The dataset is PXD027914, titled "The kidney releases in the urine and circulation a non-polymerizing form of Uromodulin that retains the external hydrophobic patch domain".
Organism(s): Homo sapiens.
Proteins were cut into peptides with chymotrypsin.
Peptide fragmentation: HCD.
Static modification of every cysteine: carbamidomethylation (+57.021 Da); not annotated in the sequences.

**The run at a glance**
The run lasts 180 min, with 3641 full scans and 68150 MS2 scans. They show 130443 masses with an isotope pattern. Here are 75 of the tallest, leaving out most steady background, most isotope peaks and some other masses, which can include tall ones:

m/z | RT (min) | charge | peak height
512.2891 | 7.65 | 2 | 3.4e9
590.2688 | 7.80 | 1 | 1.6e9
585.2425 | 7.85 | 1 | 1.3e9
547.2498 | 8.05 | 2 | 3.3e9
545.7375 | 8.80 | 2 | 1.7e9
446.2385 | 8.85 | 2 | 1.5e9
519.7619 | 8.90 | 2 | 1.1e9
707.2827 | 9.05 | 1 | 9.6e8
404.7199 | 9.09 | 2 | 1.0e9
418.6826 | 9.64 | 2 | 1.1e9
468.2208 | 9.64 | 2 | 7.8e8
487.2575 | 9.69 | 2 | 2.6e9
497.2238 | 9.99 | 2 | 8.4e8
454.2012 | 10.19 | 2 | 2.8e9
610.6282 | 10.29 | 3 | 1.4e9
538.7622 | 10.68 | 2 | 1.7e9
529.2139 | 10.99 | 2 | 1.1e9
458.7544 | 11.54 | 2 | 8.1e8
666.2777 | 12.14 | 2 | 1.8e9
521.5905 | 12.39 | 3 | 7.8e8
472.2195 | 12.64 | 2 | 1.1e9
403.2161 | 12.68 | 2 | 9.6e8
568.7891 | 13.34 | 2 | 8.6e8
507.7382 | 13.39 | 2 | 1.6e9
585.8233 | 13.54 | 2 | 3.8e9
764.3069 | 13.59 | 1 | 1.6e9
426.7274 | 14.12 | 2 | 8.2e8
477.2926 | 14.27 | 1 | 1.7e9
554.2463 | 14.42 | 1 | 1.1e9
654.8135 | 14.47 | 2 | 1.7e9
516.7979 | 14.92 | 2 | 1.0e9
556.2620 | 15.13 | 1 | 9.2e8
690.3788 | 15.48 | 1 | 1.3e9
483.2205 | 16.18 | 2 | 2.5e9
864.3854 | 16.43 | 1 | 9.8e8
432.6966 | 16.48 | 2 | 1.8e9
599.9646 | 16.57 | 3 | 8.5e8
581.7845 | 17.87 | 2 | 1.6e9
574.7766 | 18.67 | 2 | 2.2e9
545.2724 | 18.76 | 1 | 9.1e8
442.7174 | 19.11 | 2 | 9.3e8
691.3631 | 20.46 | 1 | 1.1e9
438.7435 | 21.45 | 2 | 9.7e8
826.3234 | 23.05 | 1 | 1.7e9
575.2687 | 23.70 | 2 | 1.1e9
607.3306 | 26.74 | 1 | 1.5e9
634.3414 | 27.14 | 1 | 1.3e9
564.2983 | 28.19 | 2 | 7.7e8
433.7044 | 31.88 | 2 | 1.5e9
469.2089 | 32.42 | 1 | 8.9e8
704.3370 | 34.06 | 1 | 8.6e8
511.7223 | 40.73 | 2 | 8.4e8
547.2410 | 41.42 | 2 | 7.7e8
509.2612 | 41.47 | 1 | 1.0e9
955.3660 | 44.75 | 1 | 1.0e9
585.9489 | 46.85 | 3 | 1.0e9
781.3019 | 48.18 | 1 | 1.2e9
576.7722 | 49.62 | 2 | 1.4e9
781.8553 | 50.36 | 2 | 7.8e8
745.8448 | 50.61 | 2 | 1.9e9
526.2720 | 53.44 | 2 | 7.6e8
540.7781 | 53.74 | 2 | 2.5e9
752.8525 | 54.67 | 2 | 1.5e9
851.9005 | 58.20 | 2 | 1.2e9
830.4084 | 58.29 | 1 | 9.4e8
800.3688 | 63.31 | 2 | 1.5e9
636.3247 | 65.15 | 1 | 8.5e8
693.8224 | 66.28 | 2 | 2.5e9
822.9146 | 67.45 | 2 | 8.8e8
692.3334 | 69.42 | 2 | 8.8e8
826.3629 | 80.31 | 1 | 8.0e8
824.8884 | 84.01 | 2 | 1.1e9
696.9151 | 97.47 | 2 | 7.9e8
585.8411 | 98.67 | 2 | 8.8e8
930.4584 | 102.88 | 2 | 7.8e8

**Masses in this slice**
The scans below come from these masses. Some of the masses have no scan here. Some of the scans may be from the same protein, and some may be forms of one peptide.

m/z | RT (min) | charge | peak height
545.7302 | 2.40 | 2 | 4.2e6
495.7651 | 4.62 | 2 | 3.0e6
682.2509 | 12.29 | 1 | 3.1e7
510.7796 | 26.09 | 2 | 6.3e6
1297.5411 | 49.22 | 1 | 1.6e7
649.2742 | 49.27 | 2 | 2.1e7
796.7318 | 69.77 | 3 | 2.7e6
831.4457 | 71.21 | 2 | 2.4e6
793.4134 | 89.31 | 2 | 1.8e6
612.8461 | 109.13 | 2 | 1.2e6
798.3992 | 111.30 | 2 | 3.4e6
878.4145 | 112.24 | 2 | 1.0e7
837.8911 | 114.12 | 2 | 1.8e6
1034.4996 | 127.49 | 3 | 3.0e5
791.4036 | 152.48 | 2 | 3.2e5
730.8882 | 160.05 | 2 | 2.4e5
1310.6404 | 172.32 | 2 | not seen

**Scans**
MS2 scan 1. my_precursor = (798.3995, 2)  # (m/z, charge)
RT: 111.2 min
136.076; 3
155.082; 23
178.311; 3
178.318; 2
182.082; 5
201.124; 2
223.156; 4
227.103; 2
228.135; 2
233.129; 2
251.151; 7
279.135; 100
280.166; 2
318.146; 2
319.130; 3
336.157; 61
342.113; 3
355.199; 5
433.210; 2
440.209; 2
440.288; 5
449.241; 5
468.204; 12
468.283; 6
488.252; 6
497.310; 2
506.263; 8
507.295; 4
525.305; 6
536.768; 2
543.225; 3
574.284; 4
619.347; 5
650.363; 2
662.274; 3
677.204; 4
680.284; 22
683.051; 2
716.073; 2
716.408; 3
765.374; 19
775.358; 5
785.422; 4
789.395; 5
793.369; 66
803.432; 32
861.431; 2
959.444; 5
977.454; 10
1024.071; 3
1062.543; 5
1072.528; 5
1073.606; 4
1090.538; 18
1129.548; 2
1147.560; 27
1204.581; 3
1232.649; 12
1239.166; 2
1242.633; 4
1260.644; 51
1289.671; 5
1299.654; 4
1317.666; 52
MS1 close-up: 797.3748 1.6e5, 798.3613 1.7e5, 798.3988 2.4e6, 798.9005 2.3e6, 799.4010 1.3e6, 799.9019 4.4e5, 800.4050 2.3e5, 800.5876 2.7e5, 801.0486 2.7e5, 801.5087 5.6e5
Call: HIGCPDIPSLGLGPY [0.99]
From: Secreted Ly-6/uPAR domain-containing protein 2 (SLURP2, P0DP57) (or a close relative)
Peak identities:
imm. Y 136.076
internal GP 155.082
y1 182.082
internal SL 201.124
a2 223.156
internal GLG 228.135
b2 251.151
y2 279.135
y3-H2O 318.146
y3 336.157
internal PSLG 355.199
a4 440.209
y4 449.241
b4 468.204
internal PSLGL 468.283
y5 506.263
internal PSLGLG 525.305
b10-H2O^2+ 536.768
b11^2+ 574.284
y6 619.347
b6-H2O 662.274
b6 680.284
a7 765.374
b7-H2O 775.358
y8-H2O 785.422
parent-H2O^2+ 789.395
b7 793.369
y8 803.432
b9-H2O 959.444
b9 977.454
a10 1062.543
b10-H2O 1072.528
b10 1090.538
b11-H2O 1129.548
b11 1147.560
a12 1232.649
b12-H2O 1242.633
b12 1260.644
a13 1289.671
b13-H2O 1299.654
b13 1317.666

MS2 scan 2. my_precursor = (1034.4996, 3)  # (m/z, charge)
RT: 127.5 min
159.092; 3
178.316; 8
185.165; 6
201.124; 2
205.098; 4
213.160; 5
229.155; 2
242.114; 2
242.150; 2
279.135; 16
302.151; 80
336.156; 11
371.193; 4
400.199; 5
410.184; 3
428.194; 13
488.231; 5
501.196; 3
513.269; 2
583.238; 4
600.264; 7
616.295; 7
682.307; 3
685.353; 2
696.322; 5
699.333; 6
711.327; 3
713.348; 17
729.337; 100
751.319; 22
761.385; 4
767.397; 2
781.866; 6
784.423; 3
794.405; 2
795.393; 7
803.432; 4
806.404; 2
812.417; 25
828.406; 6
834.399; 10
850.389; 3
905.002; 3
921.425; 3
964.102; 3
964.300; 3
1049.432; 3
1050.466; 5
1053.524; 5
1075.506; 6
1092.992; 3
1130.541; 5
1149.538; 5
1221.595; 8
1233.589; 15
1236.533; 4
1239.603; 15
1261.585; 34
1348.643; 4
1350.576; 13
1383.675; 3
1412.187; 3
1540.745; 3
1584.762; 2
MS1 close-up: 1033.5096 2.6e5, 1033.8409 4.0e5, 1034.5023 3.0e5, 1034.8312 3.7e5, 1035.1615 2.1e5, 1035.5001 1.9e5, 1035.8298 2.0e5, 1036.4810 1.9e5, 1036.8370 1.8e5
Call: SNTEDLPLVTKM(ox)CHIGCPDIPSLGLGPY isolated at M+1 [0.55]
From: Secreted Ly-6/uPAR domain-containing protein 2 (SLURP2, P0DP57) (or a close relative), if the peptide is right
Peak identities:
y2 279.135
y3 336.156
y8 803.432
b19^2+ 1092.992
b20^2+ 1149.538

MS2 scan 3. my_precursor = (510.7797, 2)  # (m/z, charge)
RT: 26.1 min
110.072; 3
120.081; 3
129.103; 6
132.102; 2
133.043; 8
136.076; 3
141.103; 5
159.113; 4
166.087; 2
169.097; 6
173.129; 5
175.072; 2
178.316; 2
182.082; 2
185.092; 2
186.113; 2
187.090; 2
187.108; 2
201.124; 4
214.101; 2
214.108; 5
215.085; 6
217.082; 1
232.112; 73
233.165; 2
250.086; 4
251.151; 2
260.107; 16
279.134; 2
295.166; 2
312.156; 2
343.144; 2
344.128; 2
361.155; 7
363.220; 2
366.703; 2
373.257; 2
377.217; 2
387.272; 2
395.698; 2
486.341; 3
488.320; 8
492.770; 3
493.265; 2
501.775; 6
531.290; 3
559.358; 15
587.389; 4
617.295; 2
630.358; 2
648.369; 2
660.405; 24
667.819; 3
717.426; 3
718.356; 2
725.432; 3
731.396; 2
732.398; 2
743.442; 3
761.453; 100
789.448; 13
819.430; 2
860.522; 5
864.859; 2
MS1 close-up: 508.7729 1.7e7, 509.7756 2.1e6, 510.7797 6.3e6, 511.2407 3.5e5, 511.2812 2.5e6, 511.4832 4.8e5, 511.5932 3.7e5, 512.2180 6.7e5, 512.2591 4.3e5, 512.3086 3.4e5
Call: CVTTATRVL [0.99]
From: Secreted Ly-6/uPAR domain-containing protein 2 (SLURP2, P0DP57) (or a close relative)
Peak identities:
y1 132.102
a1 133.043
internal VT-CO 173.129
internal VT 201.124
a2 232.112
b2 260.107
b3-H2O 343.144
b3 361.155
y3 387.272
b7^2+ 395.698
y4 488.320
parent-H2O^2+ 501.775
y5 559.358
y6 660.405
y7-H2O 743.442
y7 761.453
y8 860.522

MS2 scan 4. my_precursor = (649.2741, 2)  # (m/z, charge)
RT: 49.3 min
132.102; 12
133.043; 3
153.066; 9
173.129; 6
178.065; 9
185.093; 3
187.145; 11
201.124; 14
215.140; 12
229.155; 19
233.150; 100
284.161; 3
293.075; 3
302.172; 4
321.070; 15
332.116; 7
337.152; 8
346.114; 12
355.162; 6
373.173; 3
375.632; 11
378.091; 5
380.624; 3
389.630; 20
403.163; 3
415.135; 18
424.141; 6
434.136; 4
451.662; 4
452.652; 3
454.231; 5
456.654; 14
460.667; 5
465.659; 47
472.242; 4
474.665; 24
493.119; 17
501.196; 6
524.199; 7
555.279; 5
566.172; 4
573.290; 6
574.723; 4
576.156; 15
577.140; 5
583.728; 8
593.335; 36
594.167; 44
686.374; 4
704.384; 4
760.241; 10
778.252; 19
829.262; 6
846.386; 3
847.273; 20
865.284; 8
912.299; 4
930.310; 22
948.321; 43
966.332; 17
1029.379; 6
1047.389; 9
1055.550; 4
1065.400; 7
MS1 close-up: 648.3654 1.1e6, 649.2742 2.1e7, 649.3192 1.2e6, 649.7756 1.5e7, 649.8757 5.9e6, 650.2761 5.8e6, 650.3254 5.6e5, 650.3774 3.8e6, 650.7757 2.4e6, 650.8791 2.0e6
Call: CCGDTPSSTVTL [0.99]
Peak identities:
y1 132.102
a1 133.043
internal TV-CO 173.129
internal PS 185.093
internal TV 201.124
y2-H2O 215.140
y2 233.150
internal TVT-H2O 284.161
a2 293.075
internal TVT 302.172
b2 321.070
internal TPSS 373.173
b3 378.091
internal CGDT 434.136
internal PSSTV 472.242
b4 493.119
a5 566.172
internal PSSTVT 573.290
b5-H2O 576.156
b5 594.167
y7-H2O 686.374
y7 704.384
b7-H2O 760.241
b7 778.252
b8-H2O 847.273
b8 865.284
b9-H2O 948.321
b9 966.332
b10-H2O 1047.389
b10 1065.400

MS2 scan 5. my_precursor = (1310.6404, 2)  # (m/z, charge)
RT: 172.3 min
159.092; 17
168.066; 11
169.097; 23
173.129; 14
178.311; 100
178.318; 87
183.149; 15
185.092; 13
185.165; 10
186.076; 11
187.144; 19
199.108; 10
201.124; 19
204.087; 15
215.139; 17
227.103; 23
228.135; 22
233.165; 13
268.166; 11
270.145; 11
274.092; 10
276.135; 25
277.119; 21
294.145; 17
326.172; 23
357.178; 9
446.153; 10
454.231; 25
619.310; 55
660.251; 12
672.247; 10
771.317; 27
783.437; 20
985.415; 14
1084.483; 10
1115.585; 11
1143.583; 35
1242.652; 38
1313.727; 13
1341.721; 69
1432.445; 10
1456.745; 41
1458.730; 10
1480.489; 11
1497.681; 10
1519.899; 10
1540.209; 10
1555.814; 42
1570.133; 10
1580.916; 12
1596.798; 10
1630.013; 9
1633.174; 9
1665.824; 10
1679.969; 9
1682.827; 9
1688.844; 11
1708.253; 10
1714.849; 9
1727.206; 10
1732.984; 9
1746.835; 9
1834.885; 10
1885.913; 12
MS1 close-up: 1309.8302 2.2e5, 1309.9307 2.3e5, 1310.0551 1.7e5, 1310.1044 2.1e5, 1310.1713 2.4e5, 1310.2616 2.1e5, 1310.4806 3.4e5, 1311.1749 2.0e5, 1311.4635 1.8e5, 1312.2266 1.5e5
Call: no confident match

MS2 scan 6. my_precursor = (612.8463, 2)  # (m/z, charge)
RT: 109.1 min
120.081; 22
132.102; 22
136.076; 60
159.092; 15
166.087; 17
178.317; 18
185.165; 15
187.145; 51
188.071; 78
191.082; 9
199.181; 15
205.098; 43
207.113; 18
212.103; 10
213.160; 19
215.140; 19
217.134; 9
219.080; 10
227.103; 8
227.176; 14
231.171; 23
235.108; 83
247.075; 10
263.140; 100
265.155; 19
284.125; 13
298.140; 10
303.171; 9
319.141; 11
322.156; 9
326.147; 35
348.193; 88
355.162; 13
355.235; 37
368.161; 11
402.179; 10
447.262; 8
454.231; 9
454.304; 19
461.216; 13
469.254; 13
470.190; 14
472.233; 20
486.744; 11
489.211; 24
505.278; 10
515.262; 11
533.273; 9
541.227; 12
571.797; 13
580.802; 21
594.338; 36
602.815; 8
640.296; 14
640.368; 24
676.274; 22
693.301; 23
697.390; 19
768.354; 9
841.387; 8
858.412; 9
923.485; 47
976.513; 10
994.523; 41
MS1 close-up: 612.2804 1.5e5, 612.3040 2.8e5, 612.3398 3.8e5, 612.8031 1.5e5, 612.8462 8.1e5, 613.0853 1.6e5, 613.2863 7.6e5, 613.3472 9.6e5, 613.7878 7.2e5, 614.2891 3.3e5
Call: LLQVGEGPEAVL [0.99]
From: Inter-alpha-trypsin inhibitor heavy chain H5 (ITIH5, Q86UX2)
Peak identities:
y1 132.102
a2 199.181
y2-H2O 213.160
b2 227.176
y2 231.171
b3 355.235
b4 454.304
b6 640.368
b7 697.390
b9 923.485
b10-H2O 976.513
b10 994.523

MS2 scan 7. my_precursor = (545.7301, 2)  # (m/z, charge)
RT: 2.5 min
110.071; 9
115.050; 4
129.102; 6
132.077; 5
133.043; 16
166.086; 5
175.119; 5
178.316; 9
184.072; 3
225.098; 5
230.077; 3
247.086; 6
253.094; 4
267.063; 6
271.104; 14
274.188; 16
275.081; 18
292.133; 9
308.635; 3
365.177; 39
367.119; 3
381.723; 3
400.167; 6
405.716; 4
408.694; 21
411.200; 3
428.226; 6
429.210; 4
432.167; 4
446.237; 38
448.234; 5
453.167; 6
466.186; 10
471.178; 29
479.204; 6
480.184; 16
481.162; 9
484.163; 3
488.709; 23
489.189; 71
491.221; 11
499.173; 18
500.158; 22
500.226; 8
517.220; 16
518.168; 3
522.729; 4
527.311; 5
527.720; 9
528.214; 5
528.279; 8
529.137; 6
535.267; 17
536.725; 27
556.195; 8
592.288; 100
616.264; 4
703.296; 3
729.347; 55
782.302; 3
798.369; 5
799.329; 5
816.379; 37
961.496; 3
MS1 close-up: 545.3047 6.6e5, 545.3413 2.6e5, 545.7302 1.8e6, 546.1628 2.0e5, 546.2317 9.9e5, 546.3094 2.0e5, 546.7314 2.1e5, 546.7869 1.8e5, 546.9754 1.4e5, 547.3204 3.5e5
Call: GGCSHGSRCL [0.99]
From: Secreted Ly-6/uPAR domain-containing protein 2 (SLURP2, P0DP57) (or a close relative)
Peak identities:
imm. H 110.071
b2 115.050
imm. C(cam) 133.043
internal SH 225.098
a3 247.086
b3 275.081
y2 292.133
y6^2+ 365.177
b8^2+ 400.167
y7^2+ 408.694
y3 448.234
b9-H2O^2+ 471.178
b9^2+ 480.184
b5-H2O 481.162
y8^2+ 488.709
b5 499.173
y9^2+ 517.220
y4 535.267
parent-H2O^2+ 536.725
b6 556.195
y5 592.288
y6 729.347
b8-NH3 782.302
y7-H2O 798.369
b8 799.329
y7 816.379

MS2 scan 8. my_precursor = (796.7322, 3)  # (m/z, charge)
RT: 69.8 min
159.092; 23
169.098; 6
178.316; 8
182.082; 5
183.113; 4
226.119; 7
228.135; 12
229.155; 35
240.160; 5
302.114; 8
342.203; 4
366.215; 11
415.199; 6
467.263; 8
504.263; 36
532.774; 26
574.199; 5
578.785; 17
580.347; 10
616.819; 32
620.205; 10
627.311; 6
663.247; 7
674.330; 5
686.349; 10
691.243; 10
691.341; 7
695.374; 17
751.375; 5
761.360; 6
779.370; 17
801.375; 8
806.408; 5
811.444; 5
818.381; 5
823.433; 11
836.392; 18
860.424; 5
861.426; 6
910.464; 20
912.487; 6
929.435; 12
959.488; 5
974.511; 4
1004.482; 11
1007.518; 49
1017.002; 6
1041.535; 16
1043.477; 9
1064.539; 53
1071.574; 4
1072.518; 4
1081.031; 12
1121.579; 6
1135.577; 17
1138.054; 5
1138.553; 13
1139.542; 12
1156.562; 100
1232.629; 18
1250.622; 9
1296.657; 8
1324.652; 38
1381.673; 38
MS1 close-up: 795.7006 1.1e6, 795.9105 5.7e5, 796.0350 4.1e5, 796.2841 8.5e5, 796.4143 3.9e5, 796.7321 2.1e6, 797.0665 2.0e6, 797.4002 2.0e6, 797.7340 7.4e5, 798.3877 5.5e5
Call: LNQDARLTEDPAGPSQN(deam)LTHPL [0.99]
From: Inter-alpha-trypsin inhibitor heavy chain H5 (ITIH5, Q86UX2)
Peak identities:
internal PA 169.098
internal PAG 226.119
b2 228.135
y2 229.155
y3 366.215
y4 467.263
y9^2+ 504.263
y10^2+ 532.774
b10^2+ 578.785
y5 580.347
y12^2+ 616.819
b11^2+ 627.311
y13^2+ 674.330
b13^2+ 691.341
y6 695.374
y7-NH3 806.408
b7 811.444
y7 823.433
y8 910.464
b8 912.487
y18^2+ 959.488
y9 1007.518
y19^2+ 1017.002
b9 1041.535
y10 1064.539
y20-NH3^2+ 1072.518
y20^2+ 1081.031
y11 1135.577
y21^2+ 1138.054
b10-H2O 1138.553
b10-NH3 1139.542
b10 1156.562
y12 1232.629
a12 1296.657
b12 1324.652
b13 1381.673

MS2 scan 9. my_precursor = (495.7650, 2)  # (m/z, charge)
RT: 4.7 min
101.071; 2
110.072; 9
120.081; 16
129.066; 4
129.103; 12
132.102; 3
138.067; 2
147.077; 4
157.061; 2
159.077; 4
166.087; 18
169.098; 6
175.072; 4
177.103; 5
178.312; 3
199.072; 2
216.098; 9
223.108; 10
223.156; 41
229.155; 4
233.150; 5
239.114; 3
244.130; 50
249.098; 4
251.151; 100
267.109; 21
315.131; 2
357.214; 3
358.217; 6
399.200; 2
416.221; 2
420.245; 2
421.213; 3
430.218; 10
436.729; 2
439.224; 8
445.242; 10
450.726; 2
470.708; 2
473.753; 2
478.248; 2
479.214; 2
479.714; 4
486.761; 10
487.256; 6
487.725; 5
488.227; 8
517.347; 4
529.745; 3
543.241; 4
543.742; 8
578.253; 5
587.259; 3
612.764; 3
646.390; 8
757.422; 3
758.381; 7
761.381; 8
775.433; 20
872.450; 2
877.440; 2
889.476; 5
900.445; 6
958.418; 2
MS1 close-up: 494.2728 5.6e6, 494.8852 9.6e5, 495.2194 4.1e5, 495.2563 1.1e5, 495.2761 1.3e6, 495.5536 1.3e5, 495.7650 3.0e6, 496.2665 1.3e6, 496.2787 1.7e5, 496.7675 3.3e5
Call: TNEERKTL [0.90]
Peak identities:
y1 132.102
b2-NH3 199.072
b2 216.098
y2 233.150
b7-H2O^2+ 421.213
b7^2+ 430.218
y7-NH3^2+ 436.729
y7^2+ 445.242
parent-H2O^2+ 486.761
parent-NH3^2+ 487.256
y4 517.347
y5 646.390
y6-H2O 757.422
b6 758.381
y6 775.433
y7-NH3 872.450
y7 889.476

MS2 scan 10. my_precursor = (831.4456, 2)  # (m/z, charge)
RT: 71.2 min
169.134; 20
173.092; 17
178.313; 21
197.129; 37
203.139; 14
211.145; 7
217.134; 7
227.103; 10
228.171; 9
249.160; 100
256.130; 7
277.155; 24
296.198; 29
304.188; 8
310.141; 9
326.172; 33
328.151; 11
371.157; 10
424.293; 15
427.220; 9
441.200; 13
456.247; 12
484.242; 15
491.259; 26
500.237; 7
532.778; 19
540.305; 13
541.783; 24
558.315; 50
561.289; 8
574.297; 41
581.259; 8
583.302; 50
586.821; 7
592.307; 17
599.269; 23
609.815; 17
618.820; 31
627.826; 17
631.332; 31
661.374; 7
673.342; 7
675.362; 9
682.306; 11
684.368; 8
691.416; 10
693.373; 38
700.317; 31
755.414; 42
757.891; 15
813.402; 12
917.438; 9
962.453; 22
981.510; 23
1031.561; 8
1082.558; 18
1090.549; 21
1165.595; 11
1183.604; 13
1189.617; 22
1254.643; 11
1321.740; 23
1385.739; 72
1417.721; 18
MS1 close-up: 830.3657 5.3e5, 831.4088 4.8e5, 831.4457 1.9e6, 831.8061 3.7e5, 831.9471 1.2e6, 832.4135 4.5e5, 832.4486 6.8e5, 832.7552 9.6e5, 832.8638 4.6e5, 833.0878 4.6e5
Call: YIPVVKPSM(ox)PETTAL [0.99]
From: Glycerol kinase (GK, P32189)
Peak identities:
y2 203.139
a2 249.160
b2 277.155
internal PVV 296.198
y3 304.188
internal PET-H2O 310.141
internal PET 328.151
internal PVVK 424.293
internal PETTA 500.237
y6 631.332
y13-CH4SO^2+ 661.374
y13-H2O^2+ 684.368
y13^2+ 693.373
y9 962.453
b9 1031.561
y10 1090.549
y11 1189.617
y13-CH4SO 1321.740
y13 1385.739

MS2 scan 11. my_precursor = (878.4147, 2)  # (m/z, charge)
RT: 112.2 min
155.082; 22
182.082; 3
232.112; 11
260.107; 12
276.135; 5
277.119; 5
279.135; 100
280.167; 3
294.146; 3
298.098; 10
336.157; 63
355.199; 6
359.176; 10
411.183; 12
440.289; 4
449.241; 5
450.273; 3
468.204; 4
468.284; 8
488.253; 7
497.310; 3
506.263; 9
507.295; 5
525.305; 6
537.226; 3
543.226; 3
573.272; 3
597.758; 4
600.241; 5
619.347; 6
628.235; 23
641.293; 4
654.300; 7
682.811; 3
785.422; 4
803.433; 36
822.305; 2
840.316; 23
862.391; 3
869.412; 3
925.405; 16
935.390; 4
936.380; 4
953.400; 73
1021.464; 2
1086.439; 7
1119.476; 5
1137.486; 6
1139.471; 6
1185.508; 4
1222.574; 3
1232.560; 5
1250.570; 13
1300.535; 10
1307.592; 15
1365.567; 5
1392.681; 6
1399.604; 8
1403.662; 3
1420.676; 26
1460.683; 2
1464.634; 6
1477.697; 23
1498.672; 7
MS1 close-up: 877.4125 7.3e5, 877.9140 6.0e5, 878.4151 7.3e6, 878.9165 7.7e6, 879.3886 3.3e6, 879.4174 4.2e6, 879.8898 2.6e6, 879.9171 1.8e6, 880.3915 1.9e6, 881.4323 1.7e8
Compared with scan 1, the neutral mass is about 160.03 Da heavier. Shared peaks include that scan's y1, y2, y3, y4, y5, y6 and y8. Shifted by that mass: scan 1's b2 to 411.183 (b3 here), b4 to 628.235 (b5 here), b6 to 840.316 (b7 here), b7 to 953.400 (b8 here), b9 to 1137.486 (b10 here).
Call: CHIGCPDIPSLGLGPY [0.99]
From: Secreted Ly-6/uPAR domain-containing protein 2 (SLURP2, P0DP57) (or a close relative)
Peak identities:
internal GP 155.082
y1 182.082
y2 279.135
b2 298.098
y3 336.157
internal PSLG 355.199
b3 411.183
y4 449.241
b4 468.204
internal PSLGL 468.284
y5 506.263
internal PSLGLG 525.305
a5 600.241
y6 619.347
b5 628.235
b12^2+ 654.300
y8-H2O 785.422
y8 803.433
b7-H2O 822.305
b7 840.316
parent-H2O^2+ 869.412
a8 925.405
b8-H2O 935.390
b8 953.400
b10-H2O 1119.476
b10 1137.486
a11 1222.574
b11-H2O 1232.560
b11 1250.570
b12 1307.592
a13 1392.681
b13 1420.676
b14 1477.697

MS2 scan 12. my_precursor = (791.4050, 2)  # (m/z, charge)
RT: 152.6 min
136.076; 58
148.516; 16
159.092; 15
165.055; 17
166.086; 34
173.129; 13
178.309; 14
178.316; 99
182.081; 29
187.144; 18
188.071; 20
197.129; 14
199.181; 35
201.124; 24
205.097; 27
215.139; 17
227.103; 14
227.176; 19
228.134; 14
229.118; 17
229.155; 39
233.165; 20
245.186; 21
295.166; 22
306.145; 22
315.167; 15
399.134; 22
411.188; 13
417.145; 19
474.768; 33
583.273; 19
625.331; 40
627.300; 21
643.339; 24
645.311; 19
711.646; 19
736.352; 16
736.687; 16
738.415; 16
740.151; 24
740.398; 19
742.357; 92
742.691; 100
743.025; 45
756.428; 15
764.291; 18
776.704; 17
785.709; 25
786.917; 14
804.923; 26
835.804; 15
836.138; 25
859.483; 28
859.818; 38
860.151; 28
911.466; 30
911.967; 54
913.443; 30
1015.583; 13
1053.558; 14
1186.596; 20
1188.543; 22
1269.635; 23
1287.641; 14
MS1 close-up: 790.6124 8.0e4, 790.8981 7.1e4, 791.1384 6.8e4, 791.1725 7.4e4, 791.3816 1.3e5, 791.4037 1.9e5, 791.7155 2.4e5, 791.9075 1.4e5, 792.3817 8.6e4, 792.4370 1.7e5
Call: GGLSGATVIDSLDTLY [0.90]
From: Mannosyl-oligosaccharide 1,2-alpha-mannosidase IC (MAN1C1, Q9NR34)
Peak identities:
imm. Y 136.076
y1 182.081
b3 228.134
y2 295.166
b4 315.167
b8-H2O 625.331
b8 643.339
b9-H2O 738.415
b9 756.428
b12-H2O 1053.558
b13 1186.596
b14-H2O 1269.635
b14 1287.641

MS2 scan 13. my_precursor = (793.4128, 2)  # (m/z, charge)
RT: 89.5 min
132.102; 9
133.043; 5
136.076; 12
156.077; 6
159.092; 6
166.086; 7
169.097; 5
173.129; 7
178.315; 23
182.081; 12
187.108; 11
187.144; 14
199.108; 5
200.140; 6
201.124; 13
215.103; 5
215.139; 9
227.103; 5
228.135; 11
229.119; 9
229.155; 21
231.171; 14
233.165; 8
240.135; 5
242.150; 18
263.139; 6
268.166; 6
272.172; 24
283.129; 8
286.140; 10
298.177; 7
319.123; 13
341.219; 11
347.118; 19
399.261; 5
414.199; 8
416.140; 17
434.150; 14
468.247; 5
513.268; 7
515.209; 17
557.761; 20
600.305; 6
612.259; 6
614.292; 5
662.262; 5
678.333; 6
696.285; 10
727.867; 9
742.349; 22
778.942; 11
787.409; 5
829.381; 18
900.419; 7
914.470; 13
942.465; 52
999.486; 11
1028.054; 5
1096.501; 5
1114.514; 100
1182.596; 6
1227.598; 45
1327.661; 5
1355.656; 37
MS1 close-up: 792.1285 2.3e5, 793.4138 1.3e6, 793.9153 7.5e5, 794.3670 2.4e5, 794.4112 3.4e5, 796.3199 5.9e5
Call: DVNREQSIGDIQVL [0.99]
From: Inter-alpha-trypsin inhibitor heavy chain H5 (ITIH5, Q86UX2)
Peak identities:
y1 132.102
internal SI-CO 173.129
a2 187.108
internal QV-CO 200.140
internal SI 201.124
b2 215.103
internal QV 228.135
internal DI 229.119
y2 231.171
internal IQ 242.150
internal IGD 286.140
y3-H2O 341.219
internal GDIQ 414.199
b10^2+ 557.761
b5 614.292
b12^2+ 678.333
b13^2+ 727.867
b6 742.349
b7 829.381
a8 914.470
b8 942.465
b9 999.486
b10-H2O 1096.501
b10 1114.514
b11 1227.598
a12 1327.661
b12 1355.656

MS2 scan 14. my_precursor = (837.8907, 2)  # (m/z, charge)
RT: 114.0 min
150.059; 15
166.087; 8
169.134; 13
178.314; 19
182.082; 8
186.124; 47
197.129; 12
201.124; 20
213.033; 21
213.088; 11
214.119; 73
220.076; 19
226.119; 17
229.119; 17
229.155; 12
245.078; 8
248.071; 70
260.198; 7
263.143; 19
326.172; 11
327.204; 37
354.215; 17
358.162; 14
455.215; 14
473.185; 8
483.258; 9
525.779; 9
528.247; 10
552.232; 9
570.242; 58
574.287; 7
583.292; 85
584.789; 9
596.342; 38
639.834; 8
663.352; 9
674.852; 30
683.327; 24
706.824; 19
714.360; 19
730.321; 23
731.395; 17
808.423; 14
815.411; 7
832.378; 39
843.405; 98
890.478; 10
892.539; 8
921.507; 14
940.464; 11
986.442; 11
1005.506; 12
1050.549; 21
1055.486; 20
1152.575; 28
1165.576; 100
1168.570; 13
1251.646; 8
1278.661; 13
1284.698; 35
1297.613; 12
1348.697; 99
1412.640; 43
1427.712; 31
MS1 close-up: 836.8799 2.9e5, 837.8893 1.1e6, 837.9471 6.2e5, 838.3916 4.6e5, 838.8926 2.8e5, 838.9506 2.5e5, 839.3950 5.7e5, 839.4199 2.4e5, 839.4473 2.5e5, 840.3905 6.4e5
Call: SCPQKELPDLEDLM [0.99]
From: Glyoxalase domain-containing protein 4 (GLOD4, Q9HC38)
Peak identities:
y1 150.059
a2 220.076
b2 248.071
y2 263.143
internal LPD 326.172
internal PQK 354.215
internal DLE 358.162
internal ELPD 455.215
b4 473.185
internal PQKE 483.258
b9^2+ 528.247
internal PDLED 570.242
b10^2+ 584.789
internal PQKEL 596.342
internal PDLEDL 683.327
b12^2+ 706.824
y12^2+ 714.360
b6 730.321
a7 815.411
y7 832.378
b7 843.405
b8 940.464
b9 1055.486
b10 1168.570
b11 1297.613
b12 1412.640
y12 1427.712

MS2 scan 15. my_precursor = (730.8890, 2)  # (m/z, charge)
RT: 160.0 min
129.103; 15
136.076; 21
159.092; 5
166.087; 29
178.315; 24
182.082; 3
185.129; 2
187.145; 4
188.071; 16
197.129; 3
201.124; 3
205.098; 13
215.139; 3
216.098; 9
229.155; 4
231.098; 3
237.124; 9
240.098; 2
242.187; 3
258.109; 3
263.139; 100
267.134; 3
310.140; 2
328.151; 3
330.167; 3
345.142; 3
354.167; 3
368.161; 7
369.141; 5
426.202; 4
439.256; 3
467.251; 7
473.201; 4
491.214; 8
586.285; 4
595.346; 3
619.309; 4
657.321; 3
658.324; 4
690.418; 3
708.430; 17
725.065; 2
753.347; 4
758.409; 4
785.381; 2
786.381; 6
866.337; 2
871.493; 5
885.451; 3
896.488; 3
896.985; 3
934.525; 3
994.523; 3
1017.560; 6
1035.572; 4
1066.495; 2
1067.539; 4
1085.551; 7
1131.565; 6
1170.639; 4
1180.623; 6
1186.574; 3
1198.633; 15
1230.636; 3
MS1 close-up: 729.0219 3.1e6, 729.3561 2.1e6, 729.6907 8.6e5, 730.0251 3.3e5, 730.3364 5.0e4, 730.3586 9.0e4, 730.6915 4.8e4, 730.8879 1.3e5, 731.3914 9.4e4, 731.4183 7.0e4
Call: (pyro)-QLEIKIPETYPF [0.99]
From: Ubiquitin-conjugating enzyme E2 K (UBE2K, P61086)
Peak identities:
imm. Y 136.076
y1 166.087
a2 197.129
internal ET 231.098
internal IK 242.187
y2 263.139
internal PET-H2O 310.140
internal PET 328.151
b3 354.167
y3 426.202
a4 439.256
b4 467.251
internal PETY 491.214
b5 595.346
b6-H2O 690.418
b6 708.430
y6 753.347
b8 934.525
y8 994.523
b9-H2O 1017.560
b9 1035.572
a10 1170.639
b10-H2O 1180.623
b10 1198.633

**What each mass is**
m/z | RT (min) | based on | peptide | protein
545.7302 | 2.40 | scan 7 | GGCSHGSRCL | SLURP2 (or a close relative)
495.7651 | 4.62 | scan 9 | TNEERKTL | -
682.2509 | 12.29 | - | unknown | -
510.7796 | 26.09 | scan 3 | CVTTATRVL | SLURP2 (or a close relative)
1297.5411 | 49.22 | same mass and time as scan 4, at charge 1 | CCGDTPSSTVTL | -
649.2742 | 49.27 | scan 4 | CCGDTPSSTVTL | -
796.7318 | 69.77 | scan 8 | LNQDARLTEDPAGPSQN(deam)LTHPL | ITIH5
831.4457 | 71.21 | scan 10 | YIPVVKPSM(ox)PETTAL | GK
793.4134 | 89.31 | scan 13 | DVNREQSIGDIQVL | ITIH5
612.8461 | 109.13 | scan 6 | LLQVGEGPEAVL | ITIH5
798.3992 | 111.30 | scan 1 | HIGCPDIPSLGLGPY | SLURP2 (or a close relative)
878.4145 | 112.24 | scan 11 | CHIGCPDIPSLGLGPY | SLURP2 (or a close relative)
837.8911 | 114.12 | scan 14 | SCPQKELPDLEDLM | GLOD4
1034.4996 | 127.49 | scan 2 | SNTEDLPLVTKM(ox)CHIGCPDIPSLGLGPY isolated at M+1 (uncertain) | SLURP2 (or a close relative), if the peptide is right
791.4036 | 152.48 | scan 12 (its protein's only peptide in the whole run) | GGLSGATVIDSLDTLY | MAN1C1 (rests on one peptide)
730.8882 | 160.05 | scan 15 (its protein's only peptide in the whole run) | (pyro)-QLEIKIPETYPF | UBE2K (rests on one peptide)
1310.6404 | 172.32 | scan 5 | unknown | -

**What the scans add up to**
- Scans 1, 3, 7 and 11: 4 peptides of Secreted Ly-6/uPAR domain-containing protein 2 (SLURP2, P0DP57). These scans cover residues 32-41, 47-55 and 68-83 of its 97 residues. Each could also come from a close relative. Scan 2 may belong here too.
- Scans 6, 8 and 13: 3 peptides of Inter-alpha-trypsin inhibitor heavy chain H5 (ITIH5, Q86UX2). These scans cover residues 263-276 and 846-879 of its 942 residues.